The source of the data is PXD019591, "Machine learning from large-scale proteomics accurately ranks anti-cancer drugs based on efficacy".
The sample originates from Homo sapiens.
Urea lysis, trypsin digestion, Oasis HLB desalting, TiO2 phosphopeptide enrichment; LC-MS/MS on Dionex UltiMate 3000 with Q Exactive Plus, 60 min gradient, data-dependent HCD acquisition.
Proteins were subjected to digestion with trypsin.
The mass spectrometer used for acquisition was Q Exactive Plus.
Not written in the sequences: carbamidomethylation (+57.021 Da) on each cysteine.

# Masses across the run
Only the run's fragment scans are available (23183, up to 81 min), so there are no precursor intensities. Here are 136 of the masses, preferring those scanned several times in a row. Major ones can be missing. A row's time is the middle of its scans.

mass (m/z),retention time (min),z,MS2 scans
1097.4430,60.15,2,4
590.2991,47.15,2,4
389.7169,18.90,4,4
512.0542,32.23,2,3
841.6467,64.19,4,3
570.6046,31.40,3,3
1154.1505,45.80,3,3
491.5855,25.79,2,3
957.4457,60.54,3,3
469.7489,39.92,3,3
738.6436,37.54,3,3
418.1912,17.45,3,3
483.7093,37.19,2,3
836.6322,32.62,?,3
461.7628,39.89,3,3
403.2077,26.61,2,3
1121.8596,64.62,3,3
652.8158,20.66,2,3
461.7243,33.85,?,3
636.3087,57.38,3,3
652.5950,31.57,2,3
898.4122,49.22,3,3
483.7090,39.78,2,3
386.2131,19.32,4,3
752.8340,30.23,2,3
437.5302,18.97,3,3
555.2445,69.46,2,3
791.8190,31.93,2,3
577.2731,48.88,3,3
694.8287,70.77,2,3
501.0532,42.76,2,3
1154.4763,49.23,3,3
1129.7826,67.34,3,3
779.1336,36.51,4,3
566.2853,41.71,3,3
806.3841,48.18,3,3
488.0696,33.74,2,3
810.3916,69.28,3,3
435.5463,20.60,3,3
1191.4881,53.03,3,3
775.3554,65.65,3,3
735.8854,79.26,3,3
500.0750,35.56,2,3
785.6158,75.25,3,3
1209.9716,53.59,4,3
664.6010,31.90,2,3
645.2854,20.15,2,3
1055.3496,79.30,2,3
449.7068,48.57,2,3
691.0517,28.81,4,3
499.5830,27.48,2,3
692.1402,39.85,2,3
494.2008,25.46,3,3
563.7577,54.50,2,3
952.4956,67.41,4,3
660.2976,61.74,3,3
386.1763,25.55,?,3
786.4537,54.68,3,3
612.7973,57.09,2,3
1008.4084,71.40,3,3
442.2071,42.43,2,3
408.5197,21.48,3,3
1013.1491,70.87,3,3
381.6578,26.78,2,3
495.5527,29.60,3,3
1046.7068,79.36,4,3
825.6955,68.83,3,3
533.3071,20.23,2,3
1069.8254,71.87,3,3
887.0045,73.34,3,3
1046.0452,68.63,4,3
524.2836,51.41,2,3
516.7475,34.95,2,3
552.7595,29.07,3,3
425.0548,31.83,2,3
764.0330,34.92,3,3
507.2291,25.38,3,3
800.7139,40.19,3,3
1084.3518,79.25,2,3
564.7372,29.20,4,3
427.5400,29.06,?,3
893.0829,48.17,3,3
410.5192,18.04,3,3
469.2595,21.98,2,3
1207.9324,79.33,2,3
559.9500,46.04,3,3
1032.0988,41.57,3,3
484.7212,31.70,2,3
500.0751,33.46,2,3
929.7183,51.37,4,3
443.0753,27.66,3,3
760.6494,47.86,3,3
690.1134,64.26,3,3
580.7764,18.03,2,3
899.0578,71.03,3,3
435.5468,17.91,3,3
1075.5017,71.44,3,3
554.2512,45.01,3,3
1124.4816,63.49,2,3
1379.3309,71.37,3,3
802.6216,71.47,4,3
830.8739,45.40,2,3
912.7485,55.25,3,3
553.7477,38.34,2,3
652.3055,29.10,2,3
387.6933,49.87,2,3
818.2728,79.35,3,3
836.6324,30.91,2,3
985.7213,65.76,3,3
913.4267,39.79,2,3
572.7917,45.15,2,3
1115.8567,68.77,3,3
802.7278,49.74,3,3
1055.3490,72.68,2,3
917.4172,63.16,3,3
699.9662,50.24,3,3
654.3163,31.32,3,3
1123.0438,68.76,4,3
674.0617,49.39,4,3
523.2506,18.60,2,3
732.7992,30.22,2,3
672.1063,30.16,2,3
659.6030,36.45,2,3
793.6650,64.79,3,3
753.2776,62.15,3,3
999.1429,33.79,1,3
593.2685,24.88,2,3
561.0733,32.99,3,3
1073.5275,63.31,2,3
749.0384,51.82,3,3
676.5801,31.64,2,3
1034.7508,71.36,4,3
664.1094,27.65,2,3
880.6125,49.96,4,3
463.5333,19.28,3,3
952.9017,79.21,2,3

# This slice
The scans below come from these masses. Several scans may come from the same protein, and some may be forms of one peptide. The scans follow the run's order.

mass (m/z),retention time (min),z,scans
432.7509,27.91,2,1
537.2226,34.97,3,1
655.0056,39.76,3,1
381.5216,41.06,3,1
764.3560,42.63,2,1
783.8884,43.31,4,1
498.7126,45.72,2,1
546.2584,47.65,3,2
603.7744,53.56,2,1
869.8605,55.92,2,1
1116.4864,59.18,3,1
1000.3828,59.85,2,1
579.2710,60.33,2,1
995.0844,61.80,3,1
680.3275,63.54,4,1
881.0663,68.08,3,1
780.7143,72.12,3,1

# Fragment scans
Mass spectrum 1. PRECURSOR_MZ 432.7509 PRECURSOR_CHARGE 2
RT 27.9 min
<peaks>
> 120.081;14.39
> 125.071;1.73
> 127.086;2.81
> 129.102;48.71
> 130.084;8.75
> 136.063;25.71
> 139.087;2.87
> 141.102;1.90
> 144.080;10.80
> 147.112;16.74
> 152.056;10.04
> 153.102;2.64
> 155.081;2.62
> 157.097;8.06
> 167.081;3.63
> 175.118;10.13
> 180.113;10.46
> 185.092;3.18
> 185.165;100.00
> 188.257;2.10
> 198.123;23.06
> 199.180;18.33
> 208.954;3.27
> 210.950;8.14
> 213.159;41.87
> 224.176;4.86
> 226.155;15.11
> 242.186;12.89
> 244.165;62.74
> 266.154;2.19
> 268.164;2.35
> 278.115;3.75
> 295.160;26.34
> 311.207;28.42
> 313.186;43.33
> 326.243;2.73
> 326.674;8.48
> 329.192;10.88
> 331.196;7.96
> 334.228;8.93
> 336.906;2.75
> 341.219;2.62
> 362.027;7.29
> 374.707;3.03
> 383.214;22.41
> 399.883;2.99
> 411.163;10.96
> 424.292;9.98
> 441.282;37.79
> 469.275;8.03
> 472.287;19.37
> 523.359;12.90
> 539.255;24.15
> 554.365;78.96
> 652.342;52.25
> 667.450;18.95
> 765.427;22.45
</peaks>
Fragment matches:
  129.102 y1-H2O
  130.084 y1-NH3
  147.112 y1
  185.165 a2
  213.159 b2
  226.155 y2-H2O
  242.186 internal IK
  244.165 y2
  313.186 y3-H3PO4
  326.243 b3
  326.674 y5++
  334.228 y6-H3PO4++
  374.707 y6-NH3++
  383.214 y6++
  411.163 y3
  441.282 y4-H3PO4
  523.359 b5-H3PO4
  539.255 y4
  554.365 y5-H3PO4
  652.342 y5
  667.450 y6-H3PO4
  765.427 y6
Putative peptide: VLIKS(+79.97)PK
Chance of being right: 99%
Not ruled out: none
From: Cullin-4A (CUL4A, Q13619)

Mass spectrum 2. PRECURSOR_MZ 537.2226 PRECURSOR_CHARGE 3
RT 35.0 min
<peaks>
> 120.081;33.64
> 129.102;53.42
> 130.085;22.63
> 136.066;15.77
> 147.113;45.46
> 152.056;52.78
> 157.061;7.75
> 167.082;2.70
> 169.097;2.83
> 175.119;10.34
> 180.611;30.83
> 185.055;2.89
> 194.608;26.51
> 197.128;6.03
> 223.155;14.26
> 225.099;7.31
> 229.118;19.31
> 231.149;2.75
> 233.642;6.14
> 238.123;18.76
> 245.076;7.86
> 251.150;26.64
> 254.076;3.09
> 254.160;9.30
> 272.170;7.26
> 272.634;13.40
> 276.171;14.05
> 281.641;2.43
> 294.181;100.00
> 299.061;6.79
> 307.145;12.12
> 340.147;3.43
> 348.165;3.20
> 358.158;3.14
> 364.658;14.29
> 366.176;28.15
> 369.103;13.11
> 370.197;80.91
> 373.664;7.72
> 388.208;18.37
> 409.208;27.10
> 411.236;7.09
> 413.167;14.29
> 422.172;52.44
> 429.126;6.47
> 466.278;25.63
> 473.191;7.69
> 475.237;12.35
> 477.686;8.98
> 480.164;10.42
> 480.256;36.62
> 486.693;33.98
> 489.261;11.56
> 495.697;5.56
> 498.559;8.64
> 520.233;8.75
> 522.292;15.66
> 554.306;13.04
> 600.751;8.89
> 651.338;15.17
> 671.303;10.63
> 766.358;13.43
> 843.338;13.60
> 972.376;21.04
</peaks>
Fragment matches:
  120.081 imm F
  129.102 y1-H2O
  130.085 y1-NH3
  147.113 y1
  194.608 b3++
  223.155 a2
  225.099 internal HS
  229.118 b4-H2O++
  238.123 b4++
  245.076 internal DE
  251.150 b2
  272.634 b5-H3PO4++
  276.171 y2-H2O
  294.181 y2
  340.147 internal DEI-H2O
  358.158 internal DEI
  370.197 b3-H2O
  373.664 b7-H3PO4++
  388.208 b3
  409.208 y3
  475.237 b4
  480.164 b8++
  495.697 b9-H3PO4++
  522.292 y4
  651.338 y5
  766.358 y6
Putative peptide: HIHSS(+79.97)SDDEIDFK
Chance of being right: 45%
Not ruled out: HIHSSS(+79.97)DDEIDFK (40%); HIHS(+79.97)SSDDEIDFK (15%)
From: Serine/threonine-protein phosphatase 6 regulatory subunit 3 (PPP6R3, Q5H9R7)

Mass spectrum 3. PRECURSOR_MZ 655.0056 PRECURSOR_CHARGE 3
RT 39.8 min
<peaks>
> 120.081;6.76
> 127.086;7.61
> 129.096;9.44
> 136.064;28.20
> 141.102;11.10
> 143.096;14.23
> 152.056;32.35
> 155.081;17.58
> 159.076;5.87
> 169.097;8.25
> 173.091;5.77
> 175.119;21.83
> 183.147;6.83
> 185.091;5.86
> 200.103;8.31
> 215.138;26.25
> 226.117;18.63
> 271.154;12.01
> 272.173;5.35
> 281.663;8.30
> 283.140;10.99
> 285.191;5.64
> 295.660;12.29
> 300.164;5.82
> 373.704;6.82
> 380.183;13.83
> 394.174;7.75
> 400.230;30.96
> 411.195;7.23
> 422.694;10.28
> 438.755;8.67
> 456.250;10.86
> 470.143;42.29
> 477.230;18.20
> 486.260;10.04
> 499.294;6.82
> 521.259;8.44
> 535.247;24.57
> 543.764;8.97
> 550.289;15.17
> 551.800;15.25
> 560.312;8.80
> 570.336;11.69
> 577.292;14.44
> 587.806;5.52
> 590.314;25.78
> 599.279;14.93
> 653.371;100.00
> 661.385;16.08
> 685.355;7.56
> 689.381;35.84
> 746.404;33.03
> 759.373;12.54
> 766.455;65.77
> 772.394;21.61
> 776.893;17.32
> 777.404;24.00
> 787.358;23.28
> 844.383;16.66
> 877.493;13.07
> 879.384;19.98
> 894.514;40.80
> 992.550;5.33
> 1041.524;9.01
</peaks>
Fragment matches:
  127.086 internal GP-CO
  141.102 internal PA-CO
  155.081 internal GP
  169.097 internal PA
  215.138 y2
  226.117 internal PQ
  271.154 b2
  283.140 internal GPQ
  295.660 b5-H3PO4++
  373.704 b7-H3PO4++
  411.195 internal GPQQ
  422.694 b7++
  477.230 b4-H3PO4
  486.260 b9-H3PO4++
  535.247 b9++
  550.289 b10-H3PO4++
  551.800 y11-NH3++
  560.312 y11++
  590.314 b5-H3PO4
  599.279 b10++
  653.371 y7
  689.381 b6-H3PO4
  746.404 b7-H3PO4
  766.455 y8
  787.358 b6
  844.383 b7
  877.493 y9-NH3
  894.514 y9
Putative peptide: NRHS(+79.97)LVGPQQLGGRPAPV
Chance of being right: 99%
Not ruled out: none
From: SH3KBP1-binding protein 1 (SHKBP1, Q8TBC3)

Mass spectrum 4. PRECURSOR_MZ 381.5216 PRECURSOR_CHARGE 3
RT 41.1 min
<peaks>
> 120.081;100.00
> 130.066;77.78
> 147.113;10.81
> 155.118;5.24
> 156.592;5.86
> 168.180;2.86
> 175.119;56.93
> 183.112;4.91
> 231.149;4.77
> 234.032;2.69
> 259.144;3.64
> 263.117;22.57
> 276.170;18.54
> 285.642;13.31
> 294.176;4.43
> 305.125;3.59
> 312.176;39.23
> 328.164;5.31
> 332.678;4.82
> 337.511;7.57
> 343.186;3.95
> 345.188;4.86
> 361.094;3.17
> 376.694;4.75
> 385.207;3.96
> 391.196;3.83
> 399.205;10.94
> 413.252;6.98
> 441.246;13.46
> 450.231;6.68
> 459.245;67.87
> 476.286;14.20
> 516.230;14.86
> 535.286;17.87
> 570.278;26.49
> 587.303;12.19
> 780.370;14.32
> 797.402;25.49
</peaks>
Fragment matches:
  120.081 imm F
  156.592 y2++
  175.119 y1
  259.144 b2-NH3
  276.170 b2
  285.642 y4-NH3++
  312.176 y2
  345.188 b3-H3PO4
  385.207 y6-H3PO4++
  459.245 y3
  570.278 y4-NH3
  587.303 y4
Putative peptide: KFS(+79.97)LQFHR
Chance of being right: 99%
Not ruled out: none
From: Mitogen-activated protein kinase kinase kinase 1 (MAP3K1, Q13233)

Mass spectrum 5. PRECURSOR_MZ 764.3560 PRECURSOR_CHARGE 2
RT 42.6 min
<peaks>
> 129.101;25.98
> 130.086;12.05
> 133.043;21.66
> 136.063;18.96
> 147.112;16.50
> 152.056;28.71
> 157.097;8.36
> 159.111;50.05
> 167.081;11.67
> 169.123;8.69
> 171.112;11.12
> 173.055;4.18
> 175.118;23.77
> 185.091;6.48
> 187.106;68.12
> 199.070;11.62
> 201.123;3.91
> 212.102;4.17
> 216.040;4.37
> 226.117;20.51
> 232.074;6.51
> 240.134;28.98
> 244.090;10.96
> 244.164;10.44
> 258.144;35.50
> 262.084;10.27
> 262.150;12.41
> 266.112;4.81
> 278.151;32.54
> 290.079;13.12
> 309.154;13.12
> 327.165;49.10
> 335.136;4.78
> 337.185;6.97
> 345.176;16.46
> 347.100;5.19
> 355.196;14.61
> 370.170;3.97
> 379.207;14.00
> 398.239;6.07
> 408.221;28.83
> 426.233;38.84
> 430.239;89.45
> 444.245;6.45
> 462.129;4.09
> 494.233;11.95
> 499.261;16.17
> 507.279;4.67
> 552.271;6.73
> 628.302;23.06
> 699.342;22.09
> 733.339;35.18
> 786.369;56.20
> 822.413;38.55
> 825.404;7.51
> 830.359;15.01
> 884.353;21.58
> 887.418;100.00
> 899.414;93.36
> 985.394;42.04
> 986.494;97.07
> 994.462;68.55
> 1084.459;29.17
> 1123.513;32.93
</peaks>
Fragment matches:
  159.111 a2
  171.112 internal VA
  175.118 y1
  187.106 b2
  201.123 internal VT
  240.134 b3-H2O
  258.144 b3
  262.150 y2
  327.165 b4-H2O
  345.176 b4
  426.233 b5-H2O
  430.239 y4
  444.245 b5
  499.261 y5-H3PO4
  628.302 y6-H3PO4
  699.342 y7-H3PO4
  786.369 y8-H3PO4
  884.353 y8
  887.418 y9-H3PO4
  985.394 y9
  986.494 y10-H3PO4
  1084.459 y10
Putative peptide: SVASVVTSAES(+79.97)PASR
Chance of being right: 99%
Not ruled out: none
From: Transcriptional repressor p66-alpha (GATAD2A, Q86YP4)

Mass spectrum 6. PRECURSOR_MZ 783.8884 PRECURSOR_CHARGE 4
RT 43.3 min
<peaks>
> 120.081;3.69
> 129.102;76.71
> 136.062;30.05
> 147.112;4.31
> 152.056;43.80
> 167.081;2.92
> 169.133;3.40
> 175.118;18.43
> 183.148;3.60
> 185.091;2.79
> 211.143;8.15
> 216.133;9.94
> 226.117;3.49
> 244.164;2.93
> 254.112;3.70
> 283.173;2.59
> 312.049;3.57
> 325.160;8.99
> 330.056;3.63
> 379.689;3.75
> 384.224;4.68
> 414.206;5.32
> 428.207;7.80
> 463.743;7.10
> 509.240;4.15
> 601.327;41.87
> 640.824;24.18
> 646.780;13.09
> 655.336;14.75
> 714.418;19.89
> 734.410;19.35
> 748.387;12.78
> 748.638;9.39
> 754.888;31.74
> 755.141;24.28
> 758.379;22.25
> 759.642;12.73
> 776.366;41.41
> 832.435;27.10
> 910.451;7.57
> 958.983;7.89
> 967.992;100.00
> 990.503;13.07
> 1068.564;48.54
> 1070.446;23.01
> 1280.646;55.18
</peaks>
Fragment matches:
  175.118 y1
  226.117 internal GPA
  325.160 b3
  384.224 internal PASK
  509.240 b5
  601.327 y5
  640.824 y12++
  714.418 y6
  748.387 y14++
  776.366 b8-H2O
  832.435 y16++
  910.451 y18-H3PO4++
  958.983 y19-H3PO4++
  990.503 b10
  1068.564 y10
  1280.646 y12
Putative peptide: (-17.03)-QGRPSPTSPVKPSS(+79.97)PASKPDGPAELPLTDR
Chance of being right: 45%
Not ruled out: (-17.03)-QGRPSPTS(+79.97)PVKPSSPASKPDGPAELPLTDR (30%); (-17.03)-QGRPSPTSPVKPS(+79.97)SPASKPDGPAELPLTDR (10%); (-17.03)-QGRPSPT(+79.97)SPVKPSSPASKPDGPAELPLTDR (5%); anything else (10%)
From: Rap guanine nucleotide exchange factor 1 (RAPGEF1, Q13905)

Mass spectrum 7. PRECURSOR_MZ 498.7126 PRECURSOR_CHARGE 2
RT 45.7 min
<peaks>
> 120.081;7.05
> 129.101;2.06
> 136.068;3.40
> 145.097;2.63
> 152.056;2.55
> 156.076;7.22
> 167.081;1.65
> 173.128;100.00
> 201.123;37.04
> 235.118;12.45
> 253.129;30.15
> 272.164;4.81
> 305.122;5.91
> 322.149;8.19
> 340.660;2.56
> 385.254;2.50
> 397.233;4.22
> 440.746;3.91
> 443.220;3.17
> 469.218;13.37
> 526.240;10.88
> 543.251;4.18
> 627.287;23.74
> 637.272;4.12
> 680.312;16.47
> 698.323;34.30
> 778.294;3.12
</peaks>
Fragment matches: none
Putative peptide: unidentified

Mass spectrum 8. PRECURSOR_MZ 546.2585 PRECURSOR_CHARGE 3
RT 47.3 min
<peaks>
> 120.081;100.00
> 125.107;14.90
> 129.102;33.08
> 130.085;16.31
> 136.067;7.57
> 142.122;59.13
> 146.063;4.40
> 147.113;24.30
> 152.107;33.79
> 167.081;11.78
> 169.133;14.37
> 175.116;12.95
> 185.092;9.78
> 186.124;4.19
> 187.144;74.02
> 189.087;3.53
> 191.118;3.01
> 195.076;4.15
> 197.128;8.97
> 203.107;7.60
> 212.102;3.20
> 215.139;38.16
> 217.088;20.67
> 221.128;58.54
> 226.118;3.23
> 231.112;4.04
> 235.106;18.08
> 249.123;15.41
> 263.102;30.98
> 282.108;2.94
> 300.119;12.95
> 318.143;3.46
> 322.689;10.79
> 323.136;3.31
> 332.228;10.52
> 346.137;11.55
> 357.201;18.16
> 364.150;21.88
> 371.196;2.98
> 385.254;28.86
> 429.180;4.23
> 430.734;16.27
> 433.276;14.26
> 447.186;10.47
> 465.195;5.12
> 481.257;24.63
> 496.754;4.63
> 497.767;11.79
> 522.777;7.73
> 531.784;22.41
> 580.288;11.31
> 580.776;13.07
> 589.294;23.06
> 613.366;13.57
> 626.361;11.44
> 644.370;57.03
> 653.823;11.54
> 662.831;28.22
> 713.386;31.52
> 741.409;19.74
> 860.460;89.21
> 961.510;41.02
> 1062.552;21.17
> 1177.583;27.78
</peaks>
Fragment matches:
  120.081 imm F
  129.102 y1-H2O
  130.085 y1-NH3
  147.113 y1
  186.124 internal GK
  187.144 a2
  197.128 b2-H2O
  212.102 internal PN
  215.139 b2
  221.128 internal TF-CO
  231.112 internal TF-H2O
  235.106 internal FD-CO
  249.123 internal TF
  263.102 internal FD
  322.689 y6++
  332.228 y3
  346.137 internal TFD-H2O
  357.201 y7-H3PO4++
  364.150 internal TFD
  430.734 y8-H3PO4++
  433.276 y4
  465.195 internal TFDT
  481.257 y9-H3PO4++
  531.784 y10-H3PO4++
  580.776 y10++
  589.294 y11-H3PO4++
  626.361 y6-H2O
  644.370 y6
  662.831 y12-H3PO4++
  713.386 y7-H3PO4
  860.460 y8-H3PO4
  961.510 y9-H3PO4
  1062.552 y10-H3PO4
  1177.583 y11-H3PO4
Putative peptide: LTFDTTFS(+79.97)PNTGKK
Chance of being right: 99%
Not ruled out: none
From: Non-selective voltage-gated ion channel VDAC2 (VDAC2, P45880)

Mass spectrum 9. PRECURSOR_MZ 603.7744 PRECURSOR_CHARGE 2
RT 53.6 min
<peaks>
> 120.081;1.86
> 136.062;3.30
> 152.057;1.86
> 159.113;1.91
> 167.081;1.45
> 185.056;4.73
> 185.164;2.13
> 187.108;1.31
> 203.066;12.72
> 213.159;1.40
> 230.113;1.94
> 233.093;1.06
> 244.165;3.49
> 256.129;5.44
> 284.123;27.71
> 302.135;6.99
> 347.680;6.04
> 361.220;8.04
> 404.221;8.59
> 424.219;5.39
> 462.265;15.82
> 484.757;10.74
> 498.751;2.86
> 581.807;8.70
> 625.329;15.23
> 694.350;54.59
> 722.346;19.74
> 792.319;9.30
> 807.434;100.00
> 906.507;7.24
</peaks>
Fragment matches:
  159.113 internal SV-CO
  185.056 b2-H2O
  185.164 internal VL-CO
  187.108 internal SV
  203.066 b2
  213.159 internal VL
  284.123 b3-H2O
  302.135 b3
  347.680 y6-H3PO4++
  361.220 y3
  404.221 y7-H3PO4++
  462.265 y4
  625.329 y5
  694.350 y6-H3PO4
  792.319 y6
  807.434 y7-H3PO4
  906.507 y8-H3PO4
Putative peptide: DSVLS(+79.97)YTSVR
Chance of being right: 99%
Not ruled out: none
From: Phosphatidylinositol 3,4,5-trisphosphate-dependent Rac exchanger 1 protein (PREX1, Q8TCU6)

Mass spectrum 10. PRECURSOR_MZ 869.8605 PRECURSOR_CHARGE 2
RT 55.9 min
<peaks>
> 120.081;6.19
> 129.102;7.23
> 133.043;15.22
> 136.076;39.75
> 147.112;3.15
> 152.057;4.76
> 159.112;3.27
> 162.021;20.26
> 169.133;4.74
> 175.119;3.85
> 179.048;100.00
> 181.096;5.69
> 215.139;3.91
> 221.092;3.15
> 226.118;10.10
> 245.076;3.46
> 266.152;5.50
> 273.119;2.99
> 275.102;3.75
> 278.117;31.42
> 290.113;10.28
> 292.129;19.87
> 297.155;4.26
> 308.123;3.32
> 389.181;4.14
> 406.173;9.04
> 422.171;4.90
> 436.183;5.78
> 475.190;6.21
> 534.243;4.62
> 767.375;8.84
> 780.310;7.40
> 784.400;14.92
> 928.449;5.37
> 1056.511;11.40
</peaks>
Fragment matches:
  133.043 imm C(cam)
  136.076 imm Y
  179.048 y1
  221.092 internal YG
  273.119 internal GSGA
  275.102 b2-NH3
  278.117 y2
  290.113 internal YGS-H2O
  292.129 b2
  308.123 internal YGS
  406.173 b3
  422.171 y4
  784.400 b7-H3PO4
  928.449 b9-H3PO4
  1056.511 b11-H3PO4
Putative peptide: YQNLS(+79.97)PVGSGAYGSVC
Chance of being right: 95%
Not ruled out: none
From: Mitogen-activated protein kinase 14 (MAPK14, Q16539)

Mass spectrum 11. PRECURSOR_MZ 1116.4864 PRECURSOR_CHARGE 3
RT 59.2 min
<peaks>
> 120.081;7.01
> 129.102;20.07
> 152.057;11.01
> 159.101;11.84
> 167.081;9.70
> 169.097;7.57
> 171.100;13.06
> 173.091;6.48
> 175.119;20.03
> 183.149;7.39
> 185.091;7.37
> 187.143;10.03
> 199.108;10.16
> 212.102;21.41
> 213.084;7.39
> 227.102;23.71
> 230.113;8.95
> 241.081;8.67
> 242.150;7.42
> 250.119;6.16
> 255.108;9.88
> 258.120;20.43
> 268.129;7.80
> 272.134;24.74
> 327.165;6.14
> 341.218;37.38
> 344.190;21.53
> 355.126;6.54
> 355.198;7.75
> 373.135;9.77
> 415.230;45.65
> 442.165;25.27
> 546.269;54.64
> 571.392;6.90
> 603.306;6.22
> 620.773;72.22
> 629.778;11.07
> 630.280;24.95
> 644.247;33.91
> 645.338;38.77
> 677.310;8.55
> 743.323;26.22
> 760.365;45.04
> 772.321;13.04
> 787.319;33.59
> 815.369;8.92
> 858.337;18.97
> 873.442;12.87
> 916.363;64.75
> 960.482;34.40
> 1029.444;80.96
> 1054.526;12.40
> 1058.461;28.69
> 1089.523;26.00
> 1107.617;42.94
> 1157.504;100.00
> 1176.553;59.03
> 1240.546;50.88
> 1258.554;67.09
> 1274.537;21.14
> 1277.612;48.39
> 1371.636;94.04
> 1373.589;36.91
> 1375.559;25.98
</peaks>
Fragment matches:
  129.102 y1-H2O
  167.081 internal PS-H2O
  173.091 internal AT
  185.091 internal PS
  212.102 internal QT-H2O
  230.113 internal QT
  242.150 internal LQ
  255.108 b2-NH3
  272.134 b2
  344.190 y3-H3PO4
  355.126 internal QED-H2O
  373.135 internal QED
  415.230 y4-H3PO4
  442.165 y3
  546.269 y5-H3PO4
  620.773 b11-H2O++
  629.778 b11++
  644.247 y5
  645.338 y6-H3PO4
  677.310 b12-H2O++
  743.323 y6
  760.365 y7-H3PO4
  787.319 b7
  858.337 y7
  873.442 y8-H3PO4
  916.363 b8
  960.482 y9-H3PO4
  1029.444 b9
  1058.461 y9
  1089.523 y10-H3PO4
  1157.504 b10
  1176.553 y11-H3PO4
  1240.546 b11-H2O
  1258.554 b11
  1274.537 y11
  1277.612 y12-H3PO4
  1371.636 b12
  1373.589 y25-NH3++
  1375.559 y12
Putative peptide: DRPSESDELQTIQEDSAATSESLDVMAS(+79.97)QK
Chance of being right: 99%
Not ruled out: none
From: Myelin basic protein (MBP, P02686)

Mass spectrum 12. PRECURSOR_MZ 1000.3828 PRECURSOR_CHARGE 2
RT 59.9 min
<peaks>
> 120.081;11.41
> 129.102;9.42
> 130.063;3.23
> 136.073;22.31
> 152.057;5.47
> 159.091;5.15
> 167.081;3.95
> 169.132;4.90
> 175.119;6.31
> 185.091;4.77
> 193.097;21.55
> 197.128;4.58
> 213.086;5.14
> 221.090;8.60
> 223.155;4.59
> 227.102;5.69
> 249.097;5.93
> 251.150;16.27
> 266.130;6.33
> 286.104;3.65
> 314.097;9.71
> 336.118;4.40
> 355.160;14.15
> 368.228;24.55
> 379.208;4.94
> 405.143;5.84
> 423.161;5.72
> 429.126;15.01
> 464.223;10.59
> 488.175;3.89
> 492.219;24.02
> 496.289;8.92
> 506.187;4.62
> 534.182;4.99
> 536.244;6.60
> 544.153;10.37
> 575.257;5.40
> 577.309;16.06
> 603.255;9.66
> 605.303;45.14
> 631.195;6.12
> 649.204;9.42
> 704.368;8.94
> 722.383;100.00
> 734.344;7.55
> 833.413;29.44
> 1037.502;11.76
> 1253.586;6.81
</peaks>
Fragment matches:
  136.073 imm Y
  159.091 imm W
  193.097 a2
  221.090 b2
  223.155 internal HL-CO
  227.102 internal EP
  251.150 internal HL
  336.118 b3
  355.160 internal PEQ
  368.228 y3
  379.208 internal QHL
  405.143 b4-H3PO4
  492.219 internal PEQH
  496.289 y4
  534.182 b5-H3PO4
  605.303 internal PEQHL
  649.204 b6-H3PO4
  704.368 y6-H2O
  722.383 y6
  833.413 y7-H2O
  1037.502 y8
  1253.586 y10
Putative peptide: GYDS(+79.97)EDDTWEPEQHLV
Chance of being right: 98%
Not ruled out: none
From: Chromodomain Y-like protein (CDYL, Q9Y232)

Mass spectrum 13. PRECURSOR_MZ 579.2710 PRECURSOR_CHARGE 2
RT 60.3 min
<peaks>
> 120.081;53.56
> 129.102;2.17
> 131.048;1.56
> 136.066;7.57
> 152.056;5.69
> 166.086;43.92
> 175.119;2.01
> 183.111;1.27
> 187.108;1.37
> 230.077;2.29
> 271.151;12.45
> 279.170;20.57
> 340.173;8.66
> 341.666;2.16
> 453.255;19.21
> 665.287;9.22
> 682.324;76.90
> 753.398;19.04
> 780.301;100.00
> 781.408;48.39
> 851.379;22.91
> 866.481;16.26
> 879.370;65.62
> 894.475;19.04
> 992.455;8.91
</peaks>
Fragment matches:
  120.081 imm F
  166.086 y1
  230.077 internal GGD
  271.151 b2
  279.170 y2
  340.173 b3-H3PO4
  341.666 b7-H3PO4++
  453.255 b4-H3PO4
  682.324 b7-H3PO4
  780.301 b7
  851.379 a8
  879.370 b8
  894.475 b9-H3PO4
  992.455 b9
Putative peptide: RNS(+79.97)LGGDVLF
Chance of being right: 99%
Not ruled out: none
From: 5'-3' exoribonuclease 2 (XRN2, Q9H0D6)

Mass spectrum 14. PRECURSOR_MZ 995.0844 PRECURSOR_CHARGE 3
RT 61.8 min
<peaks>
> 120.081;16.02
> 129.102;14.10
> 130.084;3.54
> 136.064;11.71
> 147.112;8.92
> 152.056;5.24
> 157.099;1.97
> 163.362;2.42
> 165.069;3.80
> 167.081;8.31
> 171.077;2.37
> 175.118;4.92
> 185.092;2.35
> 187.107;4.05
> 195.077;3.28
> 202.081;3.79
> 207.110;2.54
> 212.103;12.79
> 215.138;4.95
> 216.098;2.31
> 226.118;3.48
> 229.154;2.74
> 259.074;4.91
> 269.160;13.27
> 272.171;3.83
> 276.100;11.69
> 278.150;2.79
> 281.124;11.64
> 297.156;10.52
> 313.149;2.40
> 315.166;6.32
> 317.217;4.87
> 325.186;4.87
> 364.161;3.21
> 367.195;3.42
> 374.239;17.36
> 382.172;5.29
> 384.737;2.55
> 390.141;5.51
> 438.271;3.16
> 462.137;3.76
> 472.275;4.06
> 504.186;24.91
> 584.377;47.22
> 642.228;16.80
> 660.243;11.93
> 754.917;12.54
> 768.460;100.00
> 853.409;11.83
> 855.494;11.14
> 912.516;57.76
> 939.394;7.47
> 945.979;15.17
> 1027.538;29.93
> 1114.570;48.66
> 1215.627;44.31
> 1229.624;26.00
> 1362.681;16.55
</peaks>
Fragment matches:
  120.081 imm F
  129.102 y1-H2O
  130.084 y1-NH3
  147.112 y1
  157.099 internal PS-CO
  167.081 internal PS-H2O
  185.092 internal PS
  202.081 internal NS
  212.103 b2-CH4SO
  216.098 internal NT
  259.074 b2-NH3
  276.100 b2
  313.149 internal PNT
  317.217 y3
  325.186 internal PLGG
  374.239 y4
  384.737 y8++
  390.141 b3
  438.271 internal PLGGI
  504.186 b4
  584.377 y6
  660.243 b6-H3PO4
  768.460 y8
  855.494 y9
  912.516 y10
  1027.538 y11
  1114.570 y12
  1215.627 y13
  1362.681 y14
Putative peptide: M(+15.99)QNNSS(+79.97)PSIS(+79.97)PNTSFTSDGSPSPLGGIK
Chance of being right: 60%
Not ruled out: M(+15.99)QNNS(+79.97)SPSIS(+79.97)PNTSFTSDGSPSPLGGIK (15%); M(+15.99)QNNSSPS(+79.97)IS(+79.97)PNTSFTSDGSPSPLGGIK (5%); M(+15.99)QNNSS(+79.97)PS(+79.97)ISPNTSFTSDGSPSPLGGIK (5%); anything else (15%)
From: 5'-3' exoribonuclease 2 (XRN2, Q9H0D6)

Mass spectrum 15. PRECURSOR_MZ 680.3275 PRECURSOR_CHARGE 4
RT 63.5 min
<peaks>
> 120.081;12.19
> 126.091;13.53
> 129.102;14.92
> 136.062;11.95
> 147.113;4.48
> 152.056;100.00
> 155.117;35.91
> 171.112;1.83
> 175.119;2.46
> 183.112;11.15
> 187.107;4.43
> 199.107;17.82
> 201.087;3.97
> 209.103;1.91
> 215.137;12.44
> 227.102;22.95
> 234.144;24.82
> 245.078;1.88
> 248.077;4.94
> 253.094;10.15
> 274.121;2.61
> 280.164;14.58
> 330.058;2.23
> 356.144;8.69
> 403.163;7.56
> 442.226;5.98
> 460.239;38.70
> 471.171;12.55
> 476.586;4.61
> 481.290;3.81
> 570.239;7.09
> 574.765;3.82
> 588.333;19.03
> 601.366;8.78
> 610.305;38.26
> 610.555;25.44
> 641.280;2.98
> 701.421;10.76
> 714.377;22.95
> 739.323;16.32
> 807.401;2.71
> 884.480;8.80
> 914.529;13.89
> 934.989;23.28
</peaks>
Fragment matches:
  120.081 imm F
  129.102 y1-H2O
  147.113 y1
  183.112 b2-H3PO4
  234.144 y2
  253.094 a2
  280.164 b3-H3PO4
  356.144 internal PEE
  442.226 y4-H2O
  460.239 y4
  471.171 internal PEED
  476.586 y12+++
  481.290 y8++
  570.239 internal PEEDV
  588.333 y5
  610.305 y21++++
  610.555 y21++++ iso1
  641.280 internal PEEDVA
  701.421 y6
  714.377 y12++
  934.989 y16++
Putative peptide: S(+79.97)LPEEDVAEIQHAEEFLIKPESK
Chance of being right: 90%
Not ruled out: none
From: H/ACA ribonucleoprotein complex subunit DKC1 (DKC1, O60832)

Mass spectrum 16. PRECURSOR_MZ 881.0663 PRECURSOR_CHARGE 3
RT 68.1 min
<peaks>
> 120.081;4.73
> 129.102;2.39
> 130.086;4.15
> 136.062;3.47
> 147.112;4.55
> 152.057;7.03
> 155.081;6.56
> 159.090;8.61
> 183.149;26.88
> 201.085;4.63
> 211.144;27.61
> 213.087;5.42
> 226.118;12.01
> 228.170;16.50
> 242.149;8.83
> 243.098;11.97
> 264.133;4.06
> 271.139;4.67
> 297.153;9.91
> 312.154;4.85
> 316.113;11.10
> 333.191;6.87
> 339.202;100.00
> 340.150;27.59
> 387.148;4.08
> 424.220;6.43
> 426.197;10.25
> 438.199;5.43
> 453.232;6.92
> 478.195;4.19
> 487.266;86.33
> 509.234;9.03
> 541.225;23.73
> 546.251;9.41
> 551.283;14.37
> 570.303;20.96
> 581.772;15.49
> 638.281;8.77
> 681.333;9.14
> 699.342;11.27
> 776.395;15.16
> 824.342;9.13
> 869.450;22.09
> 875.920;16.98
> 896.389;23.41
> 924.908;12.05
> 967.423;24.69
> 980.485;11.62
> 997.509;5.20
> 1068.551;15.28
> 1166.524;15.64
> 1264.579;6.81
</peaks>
Fragment matches:
  129.102 y1-H2O
  130.086 y1-NH3
  147.112 y1
  155.081 internal PG
  159.090 imm W
  183.149 internal PL-CO
  201.085 internal AE
  211.144 internal PL
  213.087 internal PD
  226.118 internal QP
  242.149 internal LQ
  243.098 b2
  271.139 internal AAQ
  297.153 internal PGAA
  312.154 a3
  316.113 internal AED
  333.191 y2
  339.202 internal PLQ
  340.150 b3
  387.148 internal AAED
  426.197 internal PGAAE
  438.199 internal QPDP
  453.232 b4
  487.266 y4
  509.234 internal PDPGAA
  541.225 internal PGAAED
  551.283 internal PLQPD
  570.303 y5-H3PO4
  699.342 y6-H3PO4
  869.450 y8-H3PO4
  875.920 y18-H3PO4++
  896.389 y7
  924.908 y18++
  967.423 y8
  997.509 y9-H3PO4
  1068.551 y10-H3PO4
  1166.524 y10
  1264.579 y24++
Putative peptide: (+42.01)-AEPLQPDPGAAEDAAAQAVET(+79.97)PGWK
Chance of being right: 99%
Not ruled out: none
From: Heme-binding protein 2 (HEBP2, Q9Y5Z4)

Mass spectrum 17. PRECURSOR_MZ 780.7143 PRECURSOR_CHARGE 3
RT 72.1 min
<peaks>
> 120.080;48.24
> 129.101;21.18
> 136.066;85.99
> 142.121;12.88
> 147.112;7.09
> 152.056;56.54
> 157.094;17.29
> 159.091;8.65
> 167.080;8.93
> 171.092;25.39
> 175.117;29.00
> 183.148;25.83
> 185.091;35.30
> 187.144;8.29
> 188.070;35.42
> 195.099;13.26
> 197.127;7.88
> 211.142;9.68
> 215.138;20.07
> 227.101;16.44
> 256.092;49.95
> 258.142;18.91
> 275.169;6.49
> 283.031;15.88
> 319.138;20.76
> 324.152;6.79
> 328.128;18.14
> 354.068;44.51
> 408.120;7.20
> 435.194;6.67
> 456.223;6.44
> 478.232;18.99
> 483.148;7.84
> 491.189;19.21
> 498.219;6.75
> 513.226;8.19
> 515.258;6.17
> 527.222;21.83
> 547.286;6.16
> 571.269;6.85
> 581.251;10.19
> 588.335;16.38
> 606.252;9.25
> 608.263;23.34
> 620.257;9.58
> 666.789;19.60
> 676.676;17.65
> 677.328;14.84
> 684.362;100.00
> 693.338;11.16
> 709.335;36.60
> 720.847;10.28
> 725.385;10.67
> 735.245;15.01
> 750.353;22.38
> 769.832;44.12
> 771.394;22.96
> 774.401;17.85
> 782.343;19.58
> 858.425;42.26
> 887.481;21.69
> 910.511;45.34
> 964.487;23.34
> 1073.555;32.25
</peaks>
Fragment matches:
  129.101 y1-H2O
  147.112 y1
  159.091 imm W
  187.144 a2
  197.127 b2-H2O
  215.138 b2
  258.142 y2-NH3
  275.169 y2
  588.335 y5
  709.335 y18+++
  774.401 y7
  887.481 y8
  1073.555 y9
Putative peptide: LTPPESQS(+79.97)PLHWLADLAEQK
Chance of being right: 75%
Not ruled out: LTPPES(+79.97)QSPLHWLADLAEQK (10%); anything else (15%)
From: Probable JmjC domain-containing histone demethylation protein 2C (JMJD1C, Q15652)

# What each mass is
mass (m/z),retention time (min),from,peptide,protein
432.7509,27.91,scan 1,VLIKS(+79.97)PK,CUL4A
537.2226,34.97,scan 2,HIHSS(+79.97)SDDEIDFK (site uncertain),PPP6R3
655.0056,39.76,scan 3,NRHS(+79.97)LVGPQQLGGRPAPV,SHKBP1
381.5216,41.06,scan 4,KFS(+79.97)LQFHR,MAP3K1
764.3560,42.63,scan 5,SVASVVTSAES(+79.97)PASR,GATAD2A
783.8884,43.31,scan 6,(-17.03)-QGRPSPTSPVKPSS(+79.97)PASKPDGPAELPLTDR (site uncertain),RAPGEF1
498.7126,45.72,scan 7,unknown,-
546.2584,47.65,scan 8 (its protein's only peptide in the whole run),LTFDTTFS(+79.97)PNTGKK,VDAC2 (rests on one peptide)
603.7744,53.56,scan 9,DSVLS(+79.97)YTSVR,PREX1
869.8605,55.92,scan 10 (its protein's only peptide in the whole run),YQNLS(+79.97)PVGSGAYGSVC,MAPK14 (rests on one peptide)
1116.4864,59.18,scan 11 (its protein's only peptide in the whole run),DRPSESDELQTIQEDSAATSESLDVMAS(+79.97)QK,MBP (rests on one peptide)
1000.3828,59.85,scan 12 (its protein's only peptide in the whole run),GYDS(+79.97)EDDTWEPEQHLV,CDYL (rests on one peptide)
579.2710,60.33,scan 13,RNS(+79.97)LGGDVLF,XRN2
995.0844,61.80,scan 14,M(+15.99)QNNSS(+79.97)PSIS(+79.97)PNTSFTSDGSPSPLGGIK (site uncertain),XRN2
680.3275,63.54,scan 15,S(+79.97)LPEEDVAEIQHAEEFLIKPESK,DKC1
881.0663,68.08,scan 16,(+42.01)-AEPLQPDPGAAEDAAAQAVET(+79.97)PGWK,HEBP2
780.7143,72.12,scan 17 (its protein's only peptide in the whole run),LTPPESQS(+79.97)PLHWLADLAEQK (site uncertain),JMJD1C (rests on one peptide)

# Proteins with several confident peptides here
- Scans 13 and 14: 2 peptides of 5'-3' exoribonuclease 2 (XRN2, Q9H0D6). These scans cover residues 466-493 and 676-685 of its 950 residues.